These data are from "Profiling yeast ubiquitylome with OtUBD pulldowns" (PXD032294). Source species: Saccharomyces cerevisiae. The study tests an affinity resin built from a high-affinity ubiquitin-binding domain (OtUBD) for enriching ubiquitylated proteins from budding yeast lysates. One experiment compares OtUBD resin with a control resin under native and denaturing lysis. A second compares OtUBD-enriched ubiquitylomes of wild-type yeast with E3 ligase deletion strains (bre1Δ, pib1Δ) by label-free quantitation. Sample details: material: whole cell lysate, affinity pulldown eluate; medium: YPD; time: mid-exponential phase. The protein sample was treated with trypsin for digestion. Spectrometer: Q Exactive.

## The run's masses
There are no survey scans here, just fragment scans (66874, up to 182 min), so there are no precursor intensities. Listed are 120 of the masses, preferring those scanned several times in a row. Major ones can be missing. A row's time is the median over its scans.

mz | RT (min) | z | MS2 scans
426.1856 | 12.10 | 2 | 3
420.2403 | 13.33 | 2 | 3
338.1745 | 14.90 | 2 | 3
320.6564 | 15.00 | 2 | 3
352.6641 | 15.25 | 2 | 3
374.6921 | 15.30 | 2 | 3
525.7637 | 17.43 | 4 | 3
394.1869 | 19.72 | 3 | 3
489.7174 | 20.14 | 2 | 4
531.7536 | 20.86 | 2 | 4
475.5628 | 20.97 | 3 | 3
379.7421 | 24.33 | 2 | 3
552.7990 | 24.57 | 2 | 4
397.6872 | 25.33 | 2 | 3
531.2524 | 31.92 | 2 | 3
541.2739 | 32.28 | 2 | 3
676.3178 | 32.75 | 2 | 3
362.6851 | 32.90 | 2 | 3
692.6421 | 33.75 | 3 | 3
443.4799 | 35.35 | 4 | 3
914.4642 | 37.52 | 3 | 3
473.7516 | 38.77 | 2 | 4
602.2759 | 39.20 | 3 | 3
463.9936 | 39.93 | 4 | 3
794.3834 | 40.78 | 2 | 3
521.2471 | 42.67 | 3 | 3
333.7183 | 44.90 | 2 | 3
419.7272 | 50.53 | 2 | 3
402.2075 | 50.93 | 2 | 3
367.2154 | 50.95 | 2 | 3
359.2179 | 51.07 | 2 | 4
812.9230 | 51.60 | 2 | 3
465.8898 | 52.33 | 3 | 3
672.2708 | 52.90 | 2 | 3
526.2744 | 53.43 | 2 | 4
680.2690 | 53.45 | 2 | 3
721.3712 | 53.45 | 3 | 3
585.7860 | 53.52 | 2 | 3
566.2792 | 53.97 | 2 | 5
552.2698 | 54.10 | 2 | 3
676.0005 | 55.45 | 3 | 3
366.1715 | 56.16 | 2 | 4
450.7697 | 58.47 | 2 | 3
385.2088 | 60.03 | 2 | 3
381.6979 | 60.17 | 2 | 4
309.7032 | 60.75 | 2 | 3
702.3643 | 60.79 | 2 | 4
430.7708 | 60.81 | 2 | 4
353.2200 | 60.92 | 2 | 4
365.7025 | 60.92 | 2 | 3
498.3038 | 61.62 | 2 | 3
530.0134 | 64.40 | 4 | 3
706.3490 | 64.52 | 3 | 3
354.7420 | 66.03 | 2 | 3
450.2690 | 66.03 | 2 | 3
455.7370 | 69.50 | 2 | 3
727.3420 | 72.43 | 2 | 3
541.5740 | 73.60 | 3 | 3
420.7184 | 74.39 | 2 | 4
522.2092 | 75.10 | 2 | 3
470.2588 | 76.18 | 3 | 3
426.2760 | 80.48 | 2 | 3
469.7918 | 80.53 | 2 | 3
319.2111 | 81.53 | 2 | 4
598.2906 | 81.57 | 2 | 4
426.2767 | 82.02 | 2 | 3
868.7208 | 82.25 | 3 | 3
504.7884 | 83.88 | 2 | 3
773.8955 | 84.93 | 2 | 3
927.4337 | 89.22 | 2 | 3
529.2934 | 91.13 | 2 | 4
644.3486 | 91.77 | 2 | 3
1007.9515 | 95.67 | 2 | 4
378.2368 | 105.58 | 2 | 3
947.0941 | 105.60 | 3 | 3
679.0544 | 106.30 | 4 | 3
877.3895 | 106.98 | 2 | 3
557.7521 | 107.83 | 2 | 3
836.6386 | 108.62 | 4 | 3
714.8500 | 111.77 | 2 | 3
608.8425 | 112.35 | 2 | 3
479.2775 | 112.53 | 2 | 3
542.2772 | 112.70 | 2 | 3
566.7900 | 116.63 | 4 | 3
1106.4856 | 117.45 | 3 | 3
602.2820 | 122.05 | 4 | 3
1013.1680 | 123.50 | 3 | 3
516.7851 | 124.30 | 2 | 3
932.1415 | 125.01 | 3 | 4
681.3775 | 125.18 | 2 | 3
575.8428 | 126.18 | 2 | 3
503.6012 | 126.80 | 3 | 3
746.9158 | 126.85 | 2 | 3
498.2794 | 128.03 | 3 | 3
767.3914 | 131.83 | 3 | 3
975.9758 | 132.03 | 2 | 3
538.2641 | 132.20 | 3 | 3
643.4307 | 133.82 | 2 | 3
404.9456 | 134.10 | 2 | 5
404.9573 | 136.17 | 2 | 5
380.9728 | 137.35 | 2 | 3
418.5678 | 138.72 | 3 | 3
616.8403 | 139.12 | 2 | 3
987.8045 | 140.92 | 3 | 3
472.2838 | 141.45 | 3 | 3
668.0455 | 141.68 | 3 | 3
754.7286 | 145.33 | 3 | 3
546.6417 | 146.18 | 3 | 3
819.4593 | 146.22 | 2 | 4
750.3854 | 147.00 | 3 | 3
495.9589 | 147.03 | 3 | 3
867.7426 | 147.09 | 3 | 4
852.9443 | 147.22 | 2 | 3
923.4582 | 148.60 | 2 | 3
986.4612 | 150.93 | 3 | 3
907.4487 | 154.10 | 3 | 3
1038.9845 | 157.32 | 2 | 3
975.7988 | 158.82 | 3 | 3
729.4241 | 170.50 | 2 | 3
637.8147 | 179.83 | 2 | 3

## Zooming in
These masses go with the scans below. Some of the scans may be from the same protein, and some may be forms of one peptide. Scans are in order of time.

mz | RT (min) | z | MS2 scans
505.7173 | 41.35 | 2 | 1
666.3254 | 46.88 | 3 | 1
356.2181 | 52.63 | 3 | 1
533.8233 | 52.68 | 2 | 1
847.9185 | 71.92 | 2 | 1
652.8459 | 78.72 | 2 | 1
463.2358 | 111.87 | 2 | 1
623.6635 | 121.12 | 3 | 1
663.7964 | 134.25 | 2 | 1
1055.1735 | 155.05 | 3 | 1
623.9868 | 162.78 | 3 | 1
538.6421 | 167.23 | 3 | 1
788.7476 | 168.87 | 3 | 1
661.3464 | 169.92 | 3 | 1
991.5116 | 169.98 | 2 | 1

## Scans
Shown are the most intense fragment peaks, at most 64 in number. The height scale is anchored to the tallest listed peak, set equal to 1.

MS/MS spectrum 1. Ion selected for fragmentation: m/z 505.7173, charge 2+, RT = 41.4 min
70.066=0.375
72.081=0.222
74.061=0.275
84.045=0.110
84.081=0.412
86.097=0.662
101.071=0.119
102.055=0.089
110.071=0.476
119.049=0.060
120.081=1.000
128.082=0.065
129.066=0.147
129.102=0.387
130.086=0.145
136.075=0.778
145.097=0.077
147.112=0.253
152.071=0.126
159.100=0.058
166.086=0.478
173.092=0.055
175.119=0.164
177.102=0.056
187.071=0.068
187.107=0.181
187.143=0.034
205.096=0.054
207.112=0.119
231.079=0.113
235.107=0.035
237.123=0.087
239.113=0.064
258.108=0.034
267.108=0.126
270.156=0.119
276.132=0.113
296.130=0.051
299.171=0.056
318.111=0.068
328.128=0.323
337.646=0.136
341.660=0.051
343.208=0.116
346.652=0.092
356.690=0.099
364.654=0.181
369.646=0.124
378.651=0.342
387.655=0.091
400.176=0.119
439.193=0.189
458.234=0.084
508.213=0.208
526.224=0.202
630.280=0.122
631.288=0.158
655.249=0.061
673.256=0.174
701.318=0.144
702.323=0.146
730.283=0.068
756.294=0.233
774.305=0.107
Identified fragments:
m/z 74.061: imm T
m/z 84.045: imm E-H2O
m/z 102.055: imm E
m/z 110.071: imm H
m/z 120.081: imm F
m/z 166.086: y1+
m/z 237.123: y2+
m/z 239.113: a2+
m/z 267.108: b2+
m/z 328.128: b6-H2O++
m/z 378.651: b7-H2O++
m/z 387.655: b7++
m/z 439.193: b4+
m/z 508.213: b5-H2O+
m/z 526.224: b5+
m/z 655.249: b6-H2O+
m/z 673.256: b6+
m/z 756.294: b7-H2O+
m/z 774.305: b7+
Rank 1: HETASM[Oxidation]TAF (prob. 0.99)

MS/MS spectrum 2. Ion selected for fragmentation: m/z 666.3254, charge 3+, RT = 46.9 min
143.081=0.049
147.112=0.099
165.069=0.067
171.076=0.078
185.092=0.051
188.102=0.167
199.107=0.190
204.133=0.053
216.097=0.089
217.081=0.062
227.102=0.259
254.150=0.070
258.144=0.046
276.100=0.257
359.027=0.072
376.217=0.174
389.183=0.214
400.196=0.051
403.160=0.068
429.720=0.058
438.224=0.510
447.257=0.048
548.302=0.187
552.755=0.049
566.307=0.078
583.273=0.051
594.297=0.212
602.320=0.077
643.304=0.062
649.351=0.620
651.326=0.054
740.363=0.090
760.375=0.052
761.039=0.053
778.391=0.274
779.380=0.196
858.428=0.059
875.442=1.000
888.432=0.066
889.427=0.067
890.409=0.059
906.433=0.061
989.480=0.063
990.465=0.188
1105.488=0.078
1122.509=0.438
Identified fragments:
m/z 147.112: y1+
m/z 185.092: internal PS
m/z 188.102: a2+
m/z 199.107: internal PE-CO
m/z 216.097: b2+
m/z 217.081: internal TD
m/z 227.102: internal PE
m/z 258.144: y2-NH3+
m/z 376.217: y3+
m/z 438.224: y8++
m/z 447.257: y4+
m/z 548.302: y5+
m/z 552.755: b11-H2O++
m/z 594.297: b5+
m/z 649.351: y6+
m/z 651.326: b6+
m/z 760.375: y7-H2O+
m/z 778.391: y7+
m/z 875.442: y8+
m/z 888.432: b9-H2O+
m/z 906.433: b9+
m/z 989.480: b10-H2O+
m/z 990.465: y9+
m/z 1105.488: b11-NH3+
m/z 1122.509: b11+
Rank 1: NTQLHGPSATDPETTATQK (prob. 0.99)

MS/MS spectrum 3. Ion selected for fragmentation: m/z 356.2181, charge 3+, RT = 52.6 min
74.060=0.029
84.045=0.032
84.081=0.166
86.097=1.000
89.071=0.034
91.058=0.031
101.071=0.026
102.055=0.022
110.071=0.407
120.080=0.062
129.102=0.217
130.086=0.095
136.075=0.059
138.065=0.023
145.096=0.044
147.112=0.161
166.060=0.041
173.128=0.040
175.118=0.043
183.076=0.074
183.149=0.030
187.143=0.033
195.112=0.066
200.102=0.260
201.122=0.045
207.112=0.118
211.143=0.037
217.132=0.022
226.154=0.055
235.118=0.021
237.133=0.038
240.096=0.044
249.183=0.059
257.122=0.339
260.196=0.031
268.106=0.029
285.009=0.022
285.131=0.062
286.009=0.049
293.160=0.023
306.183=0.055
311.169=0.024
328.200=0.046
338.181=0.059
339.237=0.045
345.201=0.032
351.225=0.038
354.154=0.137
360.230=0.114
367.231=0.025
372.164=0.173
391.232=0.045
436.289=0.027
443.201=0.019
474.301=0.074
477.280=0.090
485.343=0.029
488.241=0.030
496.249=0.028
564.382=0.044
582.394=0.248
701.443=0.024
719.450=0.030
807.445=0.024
Identified fragments:
m/z 74.060: y1++
m/z 84.081: imm K-NH3
m/z 86.097: imm L/I
m/z 110.071: imm H
m/z 120.080: imm F
m/z 129.102: y1-H2O+
m/z 130.086: y1-NH3+
m/z 147.112: y1+
m/z 173.128: a2+
m/z 183.149: internal PL-CO
m/z 201.122: b2+
m/z 211.143: internal PL
m/z 226.154: internal PK
m/z 235.118: internal HP
m/z 260.196: y2+
m/z 285.131: internal FH
m/z 339.237: y3-H2O+
m/z 354.154: internal SFH-H2O
m/z 360.230: y6++
m/z 372.164: internal SFH
m/z 436.289: internal PKPL
m/z 477.280: y8++
m/z 485.343: y4+
m/z 582.394: y5+
m/z 719.450: y6+
m/z 807.445: b7+
Rank 1: ISFHPKPLK (prob. 0.99)

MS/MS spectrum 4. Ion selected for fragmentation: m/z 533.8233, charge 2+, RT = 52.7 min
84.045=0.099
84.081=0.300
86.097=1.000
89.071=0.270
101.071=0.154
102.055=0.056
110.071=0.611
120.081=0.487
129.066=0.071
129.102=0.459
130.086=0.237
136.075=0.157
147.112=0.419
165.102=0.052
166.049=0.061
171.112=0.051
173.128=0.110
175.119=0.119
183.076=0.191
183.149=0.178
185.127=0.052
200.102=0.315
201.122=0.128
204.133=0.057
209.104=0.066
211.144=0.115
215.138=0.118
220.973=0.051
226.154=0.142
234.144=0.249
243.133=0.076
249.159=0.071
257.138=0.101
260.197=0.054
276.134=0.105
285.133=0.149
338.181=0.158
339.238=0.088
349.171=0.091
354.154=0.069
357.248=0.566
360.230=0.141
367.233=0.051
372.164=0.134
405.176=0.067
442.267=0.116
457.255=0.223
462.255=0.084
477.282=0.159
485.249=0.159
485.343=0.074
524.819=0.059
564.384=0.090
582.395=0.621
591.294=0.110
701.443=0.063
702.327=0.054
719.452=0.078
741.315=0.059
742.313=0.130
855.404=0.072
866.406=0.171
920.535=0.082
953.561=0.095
The same neutral mass as scan 3, in a different charge state and at about the same time. Recurring here: scan 3's b2+, y1+, y2+, y4+, y5+, y6+, y6++ and y8++.
Identified fragments:
m/z 84.081: imm K-NH3
m/z 86.097: imm L/I
m/z 110.071: imm H
m/z 120.081: imm F
m/z 129.102: y1-H2O+
m/z 130.086: y1-NH3+
m/z 147.112: y1+
m/z 173.128: a2+
m/z 183.149: internal PL-CO
m/z 201.122: b2+
m/z 211.144: internal PL
m/z 226.154: internal PK
m/z 257.138: internal FH-CO
m/z 260.197: y2+
m/z 285.133: internal FH
m/z 339.238: y3-H2O+
m/z 354.154: internal SFH-H2O
m/z 357.248: y3+
m/z 360.230: y6++
m/z 372.164: internal SFH
m/z 457.255: a4+
m/z 477.282: y8++
m/z 485.249: b4+
m/z 485.343: y4+
m/z 524.819: parent-H2O++
m/z 582.395: y5+
m/z 719.452: y6+
m/z 920.535: b8+
m/z 953.561: y8+
Rank 1: ISFHPKPLK (prob. 0.99)

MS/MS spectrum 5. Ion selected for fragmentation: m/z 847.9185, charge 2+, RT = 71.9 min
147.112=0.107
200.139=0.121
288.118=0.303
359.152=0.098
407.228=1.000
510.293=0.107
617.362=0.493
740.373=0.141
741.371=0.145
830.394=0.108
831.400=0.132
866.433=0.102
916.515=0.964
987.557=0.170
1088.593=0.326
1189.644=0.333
Identified fragments:
m/z 147.112: y1+
m/z 288.118: b3+
m/z 359.152: b4+
m/z 407.228: y3+
m/z 510.293: internal PTTPI
m/z 617.362: y5+
m/z 916.515: y8+
m/z 987.557: y9+
m/z 1088.593: y10+
m/z 1189.644: y11+
Rank 1: ATDAM[Oxidation]TTAPTTPIPYK (prob. 0.99)

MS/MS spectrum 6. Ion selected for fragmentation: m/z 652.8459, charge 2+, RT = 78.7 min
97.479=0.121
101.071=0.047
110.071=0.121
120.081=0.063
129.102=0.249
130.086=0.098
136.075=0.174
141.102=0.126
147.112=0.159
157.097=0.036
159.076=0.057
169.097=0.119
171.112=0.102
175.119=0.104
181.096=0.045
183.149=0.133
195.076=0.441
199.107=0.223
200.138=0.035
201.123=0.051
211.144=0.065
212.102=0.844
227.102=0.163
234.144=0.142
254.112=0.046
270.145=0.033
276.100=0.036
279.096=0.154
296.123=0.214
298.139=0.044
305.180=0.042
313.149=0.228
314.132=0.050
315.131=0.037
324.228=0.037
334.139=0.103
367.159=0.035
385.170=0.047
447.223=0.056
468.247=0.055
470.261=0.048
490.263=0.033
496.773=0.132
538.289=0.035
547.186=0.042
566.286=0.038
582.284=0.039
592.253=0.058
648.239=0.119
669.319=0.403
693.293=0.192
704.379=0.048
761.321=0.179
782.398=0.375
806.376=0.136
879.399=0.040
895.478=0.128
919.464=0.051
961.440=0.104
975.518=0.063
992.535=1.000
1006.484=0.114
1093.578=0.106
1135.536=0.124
Identified fragments:
m/z 129.102: y1-H2O+
m/z 130.086: y1-NH3+
m/z 136.075: imm Y
m/z 147.112: y1+
m/z 159.076: internal AS
m/z 171.112: internal PT-CO
m/z 181.096: internal PT-H2O
m/z 183.149: internal PL-CO
m/z 195.076: b2-NH3+
m/z 199.107: internal PT
m/z 201.123: internal LS
m/z 211.144: internal PL
m/z 212.102: b2+
m/z 234.144: y2+
m/z 296.123: b3-NH3+
m/z 305.180: y3+
m/z 313.149: b3+
m/z 324.228: internal PLL
m/z 468.247: y4+
m/z 496.773: y9++
m/z 538.289: y10-H2O++
m/z 582.284: y5+
m/z 669.319: y6+
m/z 782.398: y7+
m/z 895.478: y8+
m/z 975.518: y9-NH3+
m/z 992.535: y9+
m/z 1093.578: y10+
Rank 1: NPTPLLSNYASK (prob. 0.99)

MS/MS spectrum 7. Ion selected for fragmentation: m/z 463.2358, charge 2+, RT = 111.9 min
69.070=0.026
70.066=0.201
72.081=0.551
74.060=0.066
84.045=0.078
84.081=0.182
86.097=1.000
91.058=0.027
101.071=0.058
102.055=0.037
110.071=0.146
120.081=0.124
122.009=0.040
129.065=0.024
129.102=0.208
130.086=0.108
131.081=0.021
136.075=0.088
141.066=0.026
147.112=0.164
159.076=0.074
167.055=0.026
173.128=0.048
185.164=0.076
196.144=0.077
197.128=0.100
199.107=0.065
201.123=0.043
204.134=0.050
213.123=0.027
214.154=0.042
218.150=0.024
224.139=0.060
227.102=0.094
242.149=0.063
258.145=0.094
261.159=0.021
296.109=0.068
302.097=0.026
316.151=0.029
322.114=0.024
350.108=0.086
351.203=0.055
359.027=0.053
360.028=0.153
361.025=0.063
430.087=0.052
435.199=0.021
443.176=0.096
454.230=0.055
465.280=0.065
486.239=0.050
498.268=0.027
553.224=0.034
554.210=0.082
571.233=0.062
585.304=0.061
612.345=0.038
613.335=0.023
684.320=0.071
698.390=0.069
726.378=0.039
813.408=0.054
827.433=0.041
Identified fragments:
m/z 84.045: imm Q-NH3
m/z 84.081: imm K-NH3
m/z 86.097: imm L/I
m/z 101.071: a1+
m/z 120.081: imm F
m/z 129.102: y1-H2O+
m/z 130.086: y1-NH3+
m/z 147.112: y1+
m/z 214.154: a2+
m/z 224.139: b2-H2O+
m/z 242.149: b2+
m/z 296.109: y2+
m/z 443.176: y3+
m/z 454.230: parent-H2O++
m/z 465.280: b4-H2O+
m/z 553.224: y4-H2O+
m/z 554.210: y4-NH3+
m/z 571.233: y4+
m/z 612.345: b5-H2O+
m/z 613.335: b5-NH3+
m/z 684.320: y5+
Rank 1: QLIQFC[Methylthio]K (prob. 0.99)

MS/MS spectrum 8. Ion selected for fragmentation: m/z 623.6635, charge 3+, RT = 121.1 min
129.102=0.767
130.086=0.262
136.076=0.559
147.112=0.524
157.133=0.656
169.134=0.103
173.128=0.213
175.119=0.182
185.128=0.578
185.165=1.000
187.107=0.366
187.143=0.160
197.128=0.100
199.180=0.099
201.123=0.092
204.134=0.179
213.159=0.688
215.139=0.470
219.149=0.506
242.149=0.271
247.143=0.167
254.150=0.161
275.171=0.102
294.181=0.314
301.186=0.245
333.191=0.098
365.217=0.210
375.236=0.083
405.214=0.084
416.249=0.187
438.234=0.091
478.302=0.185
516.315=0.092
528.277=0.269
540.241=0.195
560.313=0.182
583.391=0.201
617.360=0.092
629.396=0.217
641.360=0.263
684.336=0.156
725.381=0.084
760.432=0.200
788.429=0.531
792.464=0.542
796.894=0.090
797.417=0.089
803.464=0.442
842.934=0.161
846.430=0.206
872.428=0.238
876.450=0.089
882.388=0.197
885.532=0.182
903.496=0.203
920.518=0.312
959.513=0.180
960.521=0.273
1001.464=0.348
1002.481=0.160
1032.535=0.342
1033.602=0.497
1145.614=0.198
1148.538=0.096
Identified fragments:
m/z 129.102: y1-H2O+
m/z 130.086: y1-NH3+
m/z 147.112: y1+
m/z 157.133: a2+
m/z 185.128: b2+
m/z 254.150: b3-H2O+
m/z 294.181: y2+
m/z 365.217: y3+
m/z 478.302: y4+
m/z 803.464: y7+
m/z 842.934: y15++
m/z 1032.535: y9+
m/z 1145.614: y10+
Rank 1: LASIDSHINDPVEIAFK (prob. 0.99)

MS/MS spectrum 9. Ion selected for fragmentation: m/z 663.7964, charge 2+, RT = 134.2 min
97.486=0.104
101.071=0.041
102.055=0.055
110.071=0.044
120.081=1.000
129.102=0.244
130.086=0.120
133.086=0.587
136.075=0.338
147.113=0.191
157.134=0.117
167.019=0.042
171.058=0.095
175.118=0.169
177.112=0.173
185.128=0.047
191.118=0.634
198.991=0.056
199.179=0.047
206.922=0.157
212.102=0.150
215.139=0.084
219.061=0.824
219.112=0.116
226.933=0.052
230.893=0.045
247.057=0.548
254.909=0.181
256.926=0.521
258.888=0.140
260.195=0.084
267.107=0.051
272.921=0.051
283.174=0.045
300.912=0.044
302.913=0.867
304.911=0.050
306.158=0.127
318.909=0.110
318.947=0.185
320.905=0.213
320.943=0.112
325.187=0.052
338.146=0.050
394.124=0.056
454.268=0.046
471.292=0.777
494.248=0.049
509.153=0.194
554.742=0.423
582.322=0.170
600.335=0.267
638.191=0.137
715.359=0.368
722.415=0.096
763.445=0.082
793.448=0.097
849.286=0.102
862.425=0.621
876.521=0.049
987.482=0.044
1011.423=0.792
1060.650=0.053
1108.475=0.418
Identified fragments:
m/z 102.055: imm E
m/z 120.081: imm F
m/z 129.102: y1-H2O+
m/z 130.086: y1-NH3+
m/z 147.113: y1+
m/z 191.118: a2+
m/z 212.102: internal PN
m/z 219.061: internal PC[Methylthio]-CO
m/z 219.112: b2+
m/z 247.057: internal PC[Methylthio]
m/z 260.195: y2+
m/z 325.187: internal PNL
m/z 394.124: internal FPC[Methylthio]
m/z 454.268: y4-NH3+
m/z 471.292: y4+
m/z 509.153: internal PC[Methylthio]FD
m/z 554.742: y9++
m/z 582.322: y5-H2O+
m/z 600.335: y5+
m/z 638.191: internal PC[Methylthio]FDE
m/z 715.359: y6+
m/z 862.425: y7+
m/z 1011.423: y8+
m/z 1108.475: y9+
Rank 1: AFPC[Methylthio]FDEPNLK (prob. 0.99)

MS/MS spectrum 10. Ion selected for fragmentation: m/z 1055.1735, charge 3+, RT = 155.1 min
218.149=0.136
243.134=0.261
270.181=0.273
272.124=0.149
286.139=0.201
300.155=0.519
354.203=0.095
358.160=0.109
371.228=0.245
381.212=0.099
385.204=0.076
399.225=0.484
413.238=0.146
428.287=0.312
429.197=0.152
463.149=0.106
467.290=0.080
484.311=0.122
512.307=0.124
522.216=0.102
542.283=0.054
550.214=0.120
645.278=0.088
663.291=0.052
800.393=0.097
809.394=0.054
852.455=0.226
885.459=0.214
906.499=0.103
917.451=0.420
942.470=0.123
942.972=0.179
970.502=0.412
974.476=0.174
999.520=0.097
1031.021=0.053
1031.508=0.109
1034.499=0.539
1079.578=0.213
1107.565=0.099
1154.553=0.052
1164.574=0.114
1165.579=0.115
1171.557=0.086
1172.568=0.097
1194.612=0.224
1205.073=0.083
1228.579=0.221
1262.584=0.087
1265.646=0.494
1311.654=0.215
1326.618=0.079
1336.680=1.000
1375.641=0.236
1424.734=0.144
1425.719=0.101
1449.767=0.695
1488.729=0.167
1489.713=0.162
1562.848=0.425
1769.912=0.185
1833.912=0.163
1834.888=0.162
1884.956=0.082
Identified fragments:
m/z 371.228: y3-H2O+
m/z 917.451: y7+
m/z 974.476: y17++
m/z 1171.557: b23-H2O++
m/z 1833.912: y16+
Rank 1: ANTLSLNNADNSNAEKEGLTSTNHYNELK with an M+1 precursor (prob. 0.50)

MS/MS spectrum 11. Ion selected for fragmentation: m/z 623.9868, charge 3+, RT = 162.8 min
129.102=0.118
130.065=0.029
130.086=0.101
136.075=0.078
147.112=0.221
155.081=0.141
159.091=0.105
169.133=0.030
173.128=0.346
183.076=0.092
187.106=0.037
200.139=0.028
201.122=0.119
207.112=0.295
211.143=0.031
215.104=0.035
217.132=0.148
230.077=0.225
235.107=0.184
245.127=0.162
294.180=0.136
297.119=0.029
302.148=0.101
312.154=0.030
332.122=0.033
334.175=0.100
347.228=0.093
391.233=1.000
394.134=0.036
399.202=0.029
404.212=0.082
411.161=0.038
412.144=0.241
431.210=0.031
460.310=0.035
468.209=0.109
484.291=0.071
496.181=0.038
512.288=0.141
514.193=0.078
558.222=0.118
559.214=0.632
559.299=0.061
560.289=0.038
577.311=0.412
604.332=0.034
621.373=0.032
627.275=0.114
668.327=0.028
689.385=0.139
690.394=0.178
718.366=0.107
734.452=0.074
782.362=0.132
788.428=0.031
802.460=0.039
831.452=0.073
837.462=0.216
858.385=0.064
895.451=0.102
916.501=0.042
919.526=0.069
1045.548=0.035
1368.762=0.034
Identified fragments:
m/z 129.102: y1-H2O+
m/z 130.086: y1-NH3+
m/z 147.112: y1+
m/z 159.091: imm W
m/z 207.112: a2+
m/z 235.107: b2+
m/z 334.175: b3+
m/z 404.212: y4-CH4SO+
m/z 468.209: y4+
m/z 560.289: y10-NH3++
m/z 604.332: y6-CH4SO+
m/z 668.327: y6+
m/z 718.366: y7-CH4SO+
m/z 782.362: y7+
m/z 831.452: y8-CH4SO+
m/z 895.451: y8+
Rank 1: SFVVWDQIINSISSM[Oxidation]K (prob. 0.90)

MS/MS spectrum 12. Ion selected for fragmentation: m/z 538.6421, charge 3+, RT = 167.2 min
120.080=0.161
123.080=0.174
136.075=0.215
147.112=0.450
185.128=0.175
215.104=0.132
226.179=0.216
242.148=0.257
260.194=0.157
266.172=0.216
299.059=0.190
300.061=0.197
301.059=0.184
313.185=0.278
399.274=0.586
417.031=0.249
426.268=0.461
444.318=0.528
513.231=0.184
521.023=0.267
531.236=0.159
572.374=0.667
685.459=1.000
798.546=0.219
Identified fragments:
m/z 147.112: y1+
m/z 185.128: internal AL
m/z 242.148: internal LQ
m/z 260.194: y2+
m/z 313.185: internal LQA
m/z 426.268: internal ALLQ
m/z 444.318: y4+
m/z 513.231: b5-H2O+
m/z 531.236: b5+
m/z 572.374: y5+
m/z 685.459: y6+
m/z 798.546: y7+
Rank 1: VSQDTVDALLQAILK (prob. 0.99)

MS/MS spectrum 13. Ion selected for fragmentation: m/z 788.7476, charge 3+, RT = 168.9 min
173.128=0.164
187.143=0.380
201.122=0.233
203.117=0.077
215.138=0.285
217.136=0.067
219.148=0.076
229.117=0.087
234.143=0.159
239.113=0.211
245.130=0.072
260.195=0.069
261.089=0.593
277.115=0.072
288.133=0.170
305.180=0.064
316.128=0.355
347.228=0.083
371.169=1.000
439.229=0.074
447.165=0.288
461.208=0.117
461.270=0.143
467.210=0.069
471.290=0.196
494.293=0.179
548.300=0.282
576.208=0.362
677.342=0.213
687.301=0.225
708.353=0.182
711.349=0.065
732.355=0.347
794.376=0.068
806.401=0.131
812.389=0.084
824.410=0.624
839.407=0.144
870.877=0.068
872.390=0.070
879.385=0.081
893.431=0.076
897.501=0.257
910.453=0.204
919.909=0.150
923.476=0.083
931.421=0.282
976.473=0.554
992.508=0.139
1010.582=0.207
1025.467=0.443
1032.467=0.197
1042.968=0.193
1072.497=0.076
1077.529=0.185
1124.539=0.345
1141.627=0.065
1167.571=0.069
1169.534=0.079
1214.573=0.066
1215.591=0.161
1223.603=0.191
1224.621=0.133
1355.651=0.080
Identified fragments:
m/z 187.143: a2+
m/z 215.138: b2+
m/z 234.143: y2+
m/z 347.228: y3+
m/z 494.293: y4+
m/z 839.407: y7+
m/z 893.431: y8-NH3+
m/z 897.501: b9+
m/z 910.453: y8+
m/z 1010.582: b10+
m/z 1025.467: y9+
m/z 1124.539: y10+
m/z 1141.627: b11+
m/z 1223.603: y11+
Rank 1: TLVEGLGINLMVVDASEEFLSK (prob. 0.99)

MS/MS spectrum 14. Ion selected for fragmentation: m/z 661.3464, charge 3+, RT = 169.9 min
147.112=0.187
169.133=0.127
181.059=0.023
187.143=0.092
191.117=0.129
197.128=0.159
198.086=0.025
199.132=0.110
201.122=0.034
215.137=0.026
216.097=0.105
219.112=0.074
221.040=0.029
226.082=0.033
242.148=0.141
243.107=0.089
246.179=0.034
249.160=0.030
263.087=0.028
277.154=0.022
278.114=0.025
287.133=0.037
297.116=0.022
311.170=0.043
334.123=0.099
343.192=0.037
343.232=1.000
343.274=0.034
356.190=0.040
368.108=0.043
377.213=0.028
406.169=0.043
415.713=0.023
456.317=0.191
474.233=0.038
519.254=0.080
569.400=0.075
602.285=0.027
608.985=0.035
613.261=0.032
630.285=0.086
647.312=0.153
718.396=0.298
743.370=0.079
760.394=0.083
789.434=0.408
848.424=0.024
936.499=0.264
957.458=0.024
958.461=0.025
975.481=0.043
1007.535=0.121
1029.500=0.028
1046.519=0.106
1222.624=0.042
Identified fragments:
m/z 147.112: y1+
m/z 169.133: internal PV-CO
m/z 191.117: internal AF-CO
m/z 197.128: internal PV
m/z 198.086: internal SQ-H2O
m/z 201.122: internal IS
m/z 216.097: internal SQ
m/z 219.112: internal AF
m/z 221.040: internal AC[Methylthio]
m/z 242.148: b3+
m/z 243.107: internal NQ
m/z 246.179: y2+
m/z 249.160: internal LY-CO
m/z 263.087: internal C[Methylthio]L
m/z 277.154: internal LY
m/z 278.114: internal YN
m/z 287.133: internal SQA
m/z 334.123: internal AC[Methylthio]L
m/z 343.232: y3+
m/z 356.190: internal NQI
m/z 368.108: internal FAC[Methylthio]
m/z 406.169: internal YNQ
m/z 456.317: y4+
m/z 519.254: b5+
m/z 569.400: y5+
m/z 630.285: b6-NH3+
m/z 647.312: b6+
m/z 718.396: y6+
m/z 743.370: b7-NH3+
m/z 760.394: b7+
m/z 789.434: y7+
m/z 936.499: y8+
m/z 958.461: b9-NH3+
m/z 975.481: b9+
m/z 1007.535: y9+
m/z 1029.500: b10-NH3+
m/z 1046.519: b10+
m/z 1222.624: y11+
Rank 1: AGLYNQISQAFAC[Methylthio]LLPVK (prob. 0.99)

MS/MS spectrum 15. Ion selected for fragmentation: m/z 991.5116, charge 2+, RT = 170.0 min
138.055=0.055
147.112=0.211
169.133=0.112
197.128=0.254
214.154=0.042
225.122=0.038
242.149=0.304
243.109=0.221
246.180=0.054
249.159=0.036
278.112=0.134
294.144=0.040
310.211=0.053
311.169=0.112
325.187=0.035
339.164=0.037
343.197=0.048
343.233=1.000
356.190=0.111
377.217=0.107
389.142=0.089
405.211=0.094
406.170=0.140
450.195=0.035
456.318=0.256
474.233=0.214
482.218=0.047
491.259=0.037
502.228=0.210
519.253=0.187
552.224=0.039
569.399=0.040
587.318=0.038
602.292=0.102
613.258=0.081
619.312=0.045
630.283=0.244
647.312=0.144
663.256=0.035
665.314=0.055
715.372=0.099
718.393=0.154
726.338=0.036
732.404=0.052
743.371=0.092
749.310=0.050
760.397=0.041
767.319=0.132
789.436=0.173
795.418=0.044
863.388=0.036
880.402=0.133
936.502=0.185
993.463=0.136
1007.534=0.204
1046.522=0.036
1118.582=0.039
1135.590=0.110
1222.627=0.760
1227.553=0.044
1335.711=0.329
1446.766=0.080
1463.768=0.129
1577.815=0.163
Same neutral mass as scan 14, in a different charge state and at about the same time. The peaks in common include scan 14's y3+, y4+, y5+, y6+, y7+, y8+, y9+ and y11+.
Identified fragments:
m/z 147.112: y1+
m/z 169.133: internal PV-CO
m/z 197.128: internal PV
m/z 214.154: a3+
m/z 242.149: b3+
m/z 243.109: internal NQ
m/z 246.180: y2+
m/z 278.112: internal YN
m/z 310.211: internal LPV
m/z 343.233: y3+
m/z 356.190: internal NQI
m/z 377.217: a4+
m/z 405.211: b4+
m/z 406.170: internal YNQ
m/z 456.318: y4+
m/z 491.259: a5+
m/z 502.228: b5-NH3+
m/z 519.253: b5+
m/z 569.399: y5+
m/z 619.312: a6+
m/z 630.283: b6-NH3+
m/z 647.312: b6+
m/z 718.393: y6+
m/z 732.404: a7+
m/z 743.371: b7-NH3+
m/z 760.397: b7+
m/z 789.436: y7+
m/z 936.502: y8+
m/z 1007.534: y9+
m/z 1046.522: b10+
m/z 1118.582: y10-NH3+
m/z 1135.590: y10+
m/z 1222.627: y11+
m/z 1335.711: y12+
m/z 1463.768: y13+
m/z 1577.815: y14+
Rank 1: AGLYNQISQAFAC[Methylthio]LLPVK (prob. 0.99)

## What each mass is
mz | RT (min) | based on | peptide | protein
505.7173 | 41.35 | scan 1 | HETASM[Oxidation]TAF | GLN1
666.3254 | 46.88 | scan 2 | NTQLHGPSATDPETTATQK | RGR1
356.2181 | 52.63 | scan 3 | ISFHPKPLK | GLN1
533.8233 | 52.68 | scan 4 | ISFHPKPLK | GLN1
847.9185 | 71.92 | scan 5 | ATDAM[Oxidation]TTAPTTPIPYK | VIR1
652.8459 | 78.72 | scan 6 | NPTPLLSNYASK | RGR1
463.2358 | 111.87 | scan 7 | QLIQFC[Methylthio]K | COS2 (or a close relative)
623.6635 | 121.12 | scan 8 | LASIDSHINDPVEIAFK | VIR1
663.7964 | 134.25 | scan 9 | AFPC[Methylthio]FDEPNLK | APE2 (or a close relative)
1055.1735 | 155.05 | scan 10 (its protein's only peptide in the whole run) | ANTLSLNNADNSNAEKEGLTSTNHYNELK with an M+1 precursor (only a guess) | RAD61, if the peptide is right (rests on one peptide)
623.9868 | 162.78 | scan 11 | SFVVWDQIINSISSM[Oxidation]K | APE2
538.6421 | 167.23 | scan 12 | VSQDTVDALLQAILK | VIR1
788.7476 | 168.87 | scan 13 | TLVEGLGINLMVVDASEEFLSK | GUA1
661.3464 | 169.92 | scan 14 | AGLYNQISQAFAC[Methylthio]LLPVK | GUA1
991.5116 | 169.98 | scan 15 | AGLYNQISQAFAC[Methylthio]LLPVK | GUA1

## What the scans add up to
- Scans 1, 3 and 4: 2 peptides of Glutamine synthetase (GLN1, P32288). These scans cover residues 233-241 and 297-305 of its 370 residues.
- Scans 2 and 6: 2 peptides of Mediator of RNA polymerase II transcription subunit 14 (RGR1, P19263). These scans cover residues 41-59 and 528-539 of its 1082 residues.
- Scans 5, 8 and 12: 3 peptides of Protein virilizer (VIR1, P53185). These scans cover residues 17-31, 36-52 and 827-842 of its 909 residues.
- Scans 9 and 11: 2 peptides of Aminopeptidase 2, mitochondrial (APE2, P32454). These scans cover residues 235-245 and 682-697 of its 952 residues. 1 of the peptides could also come from a close relative.
- Scans 13, 14 and 15: 2 peptides of GMP synthase [glutamine-hydrolyzing] (GUA1, P38625). These scans cover residues 272-293 and 438-455 of its 525 residues.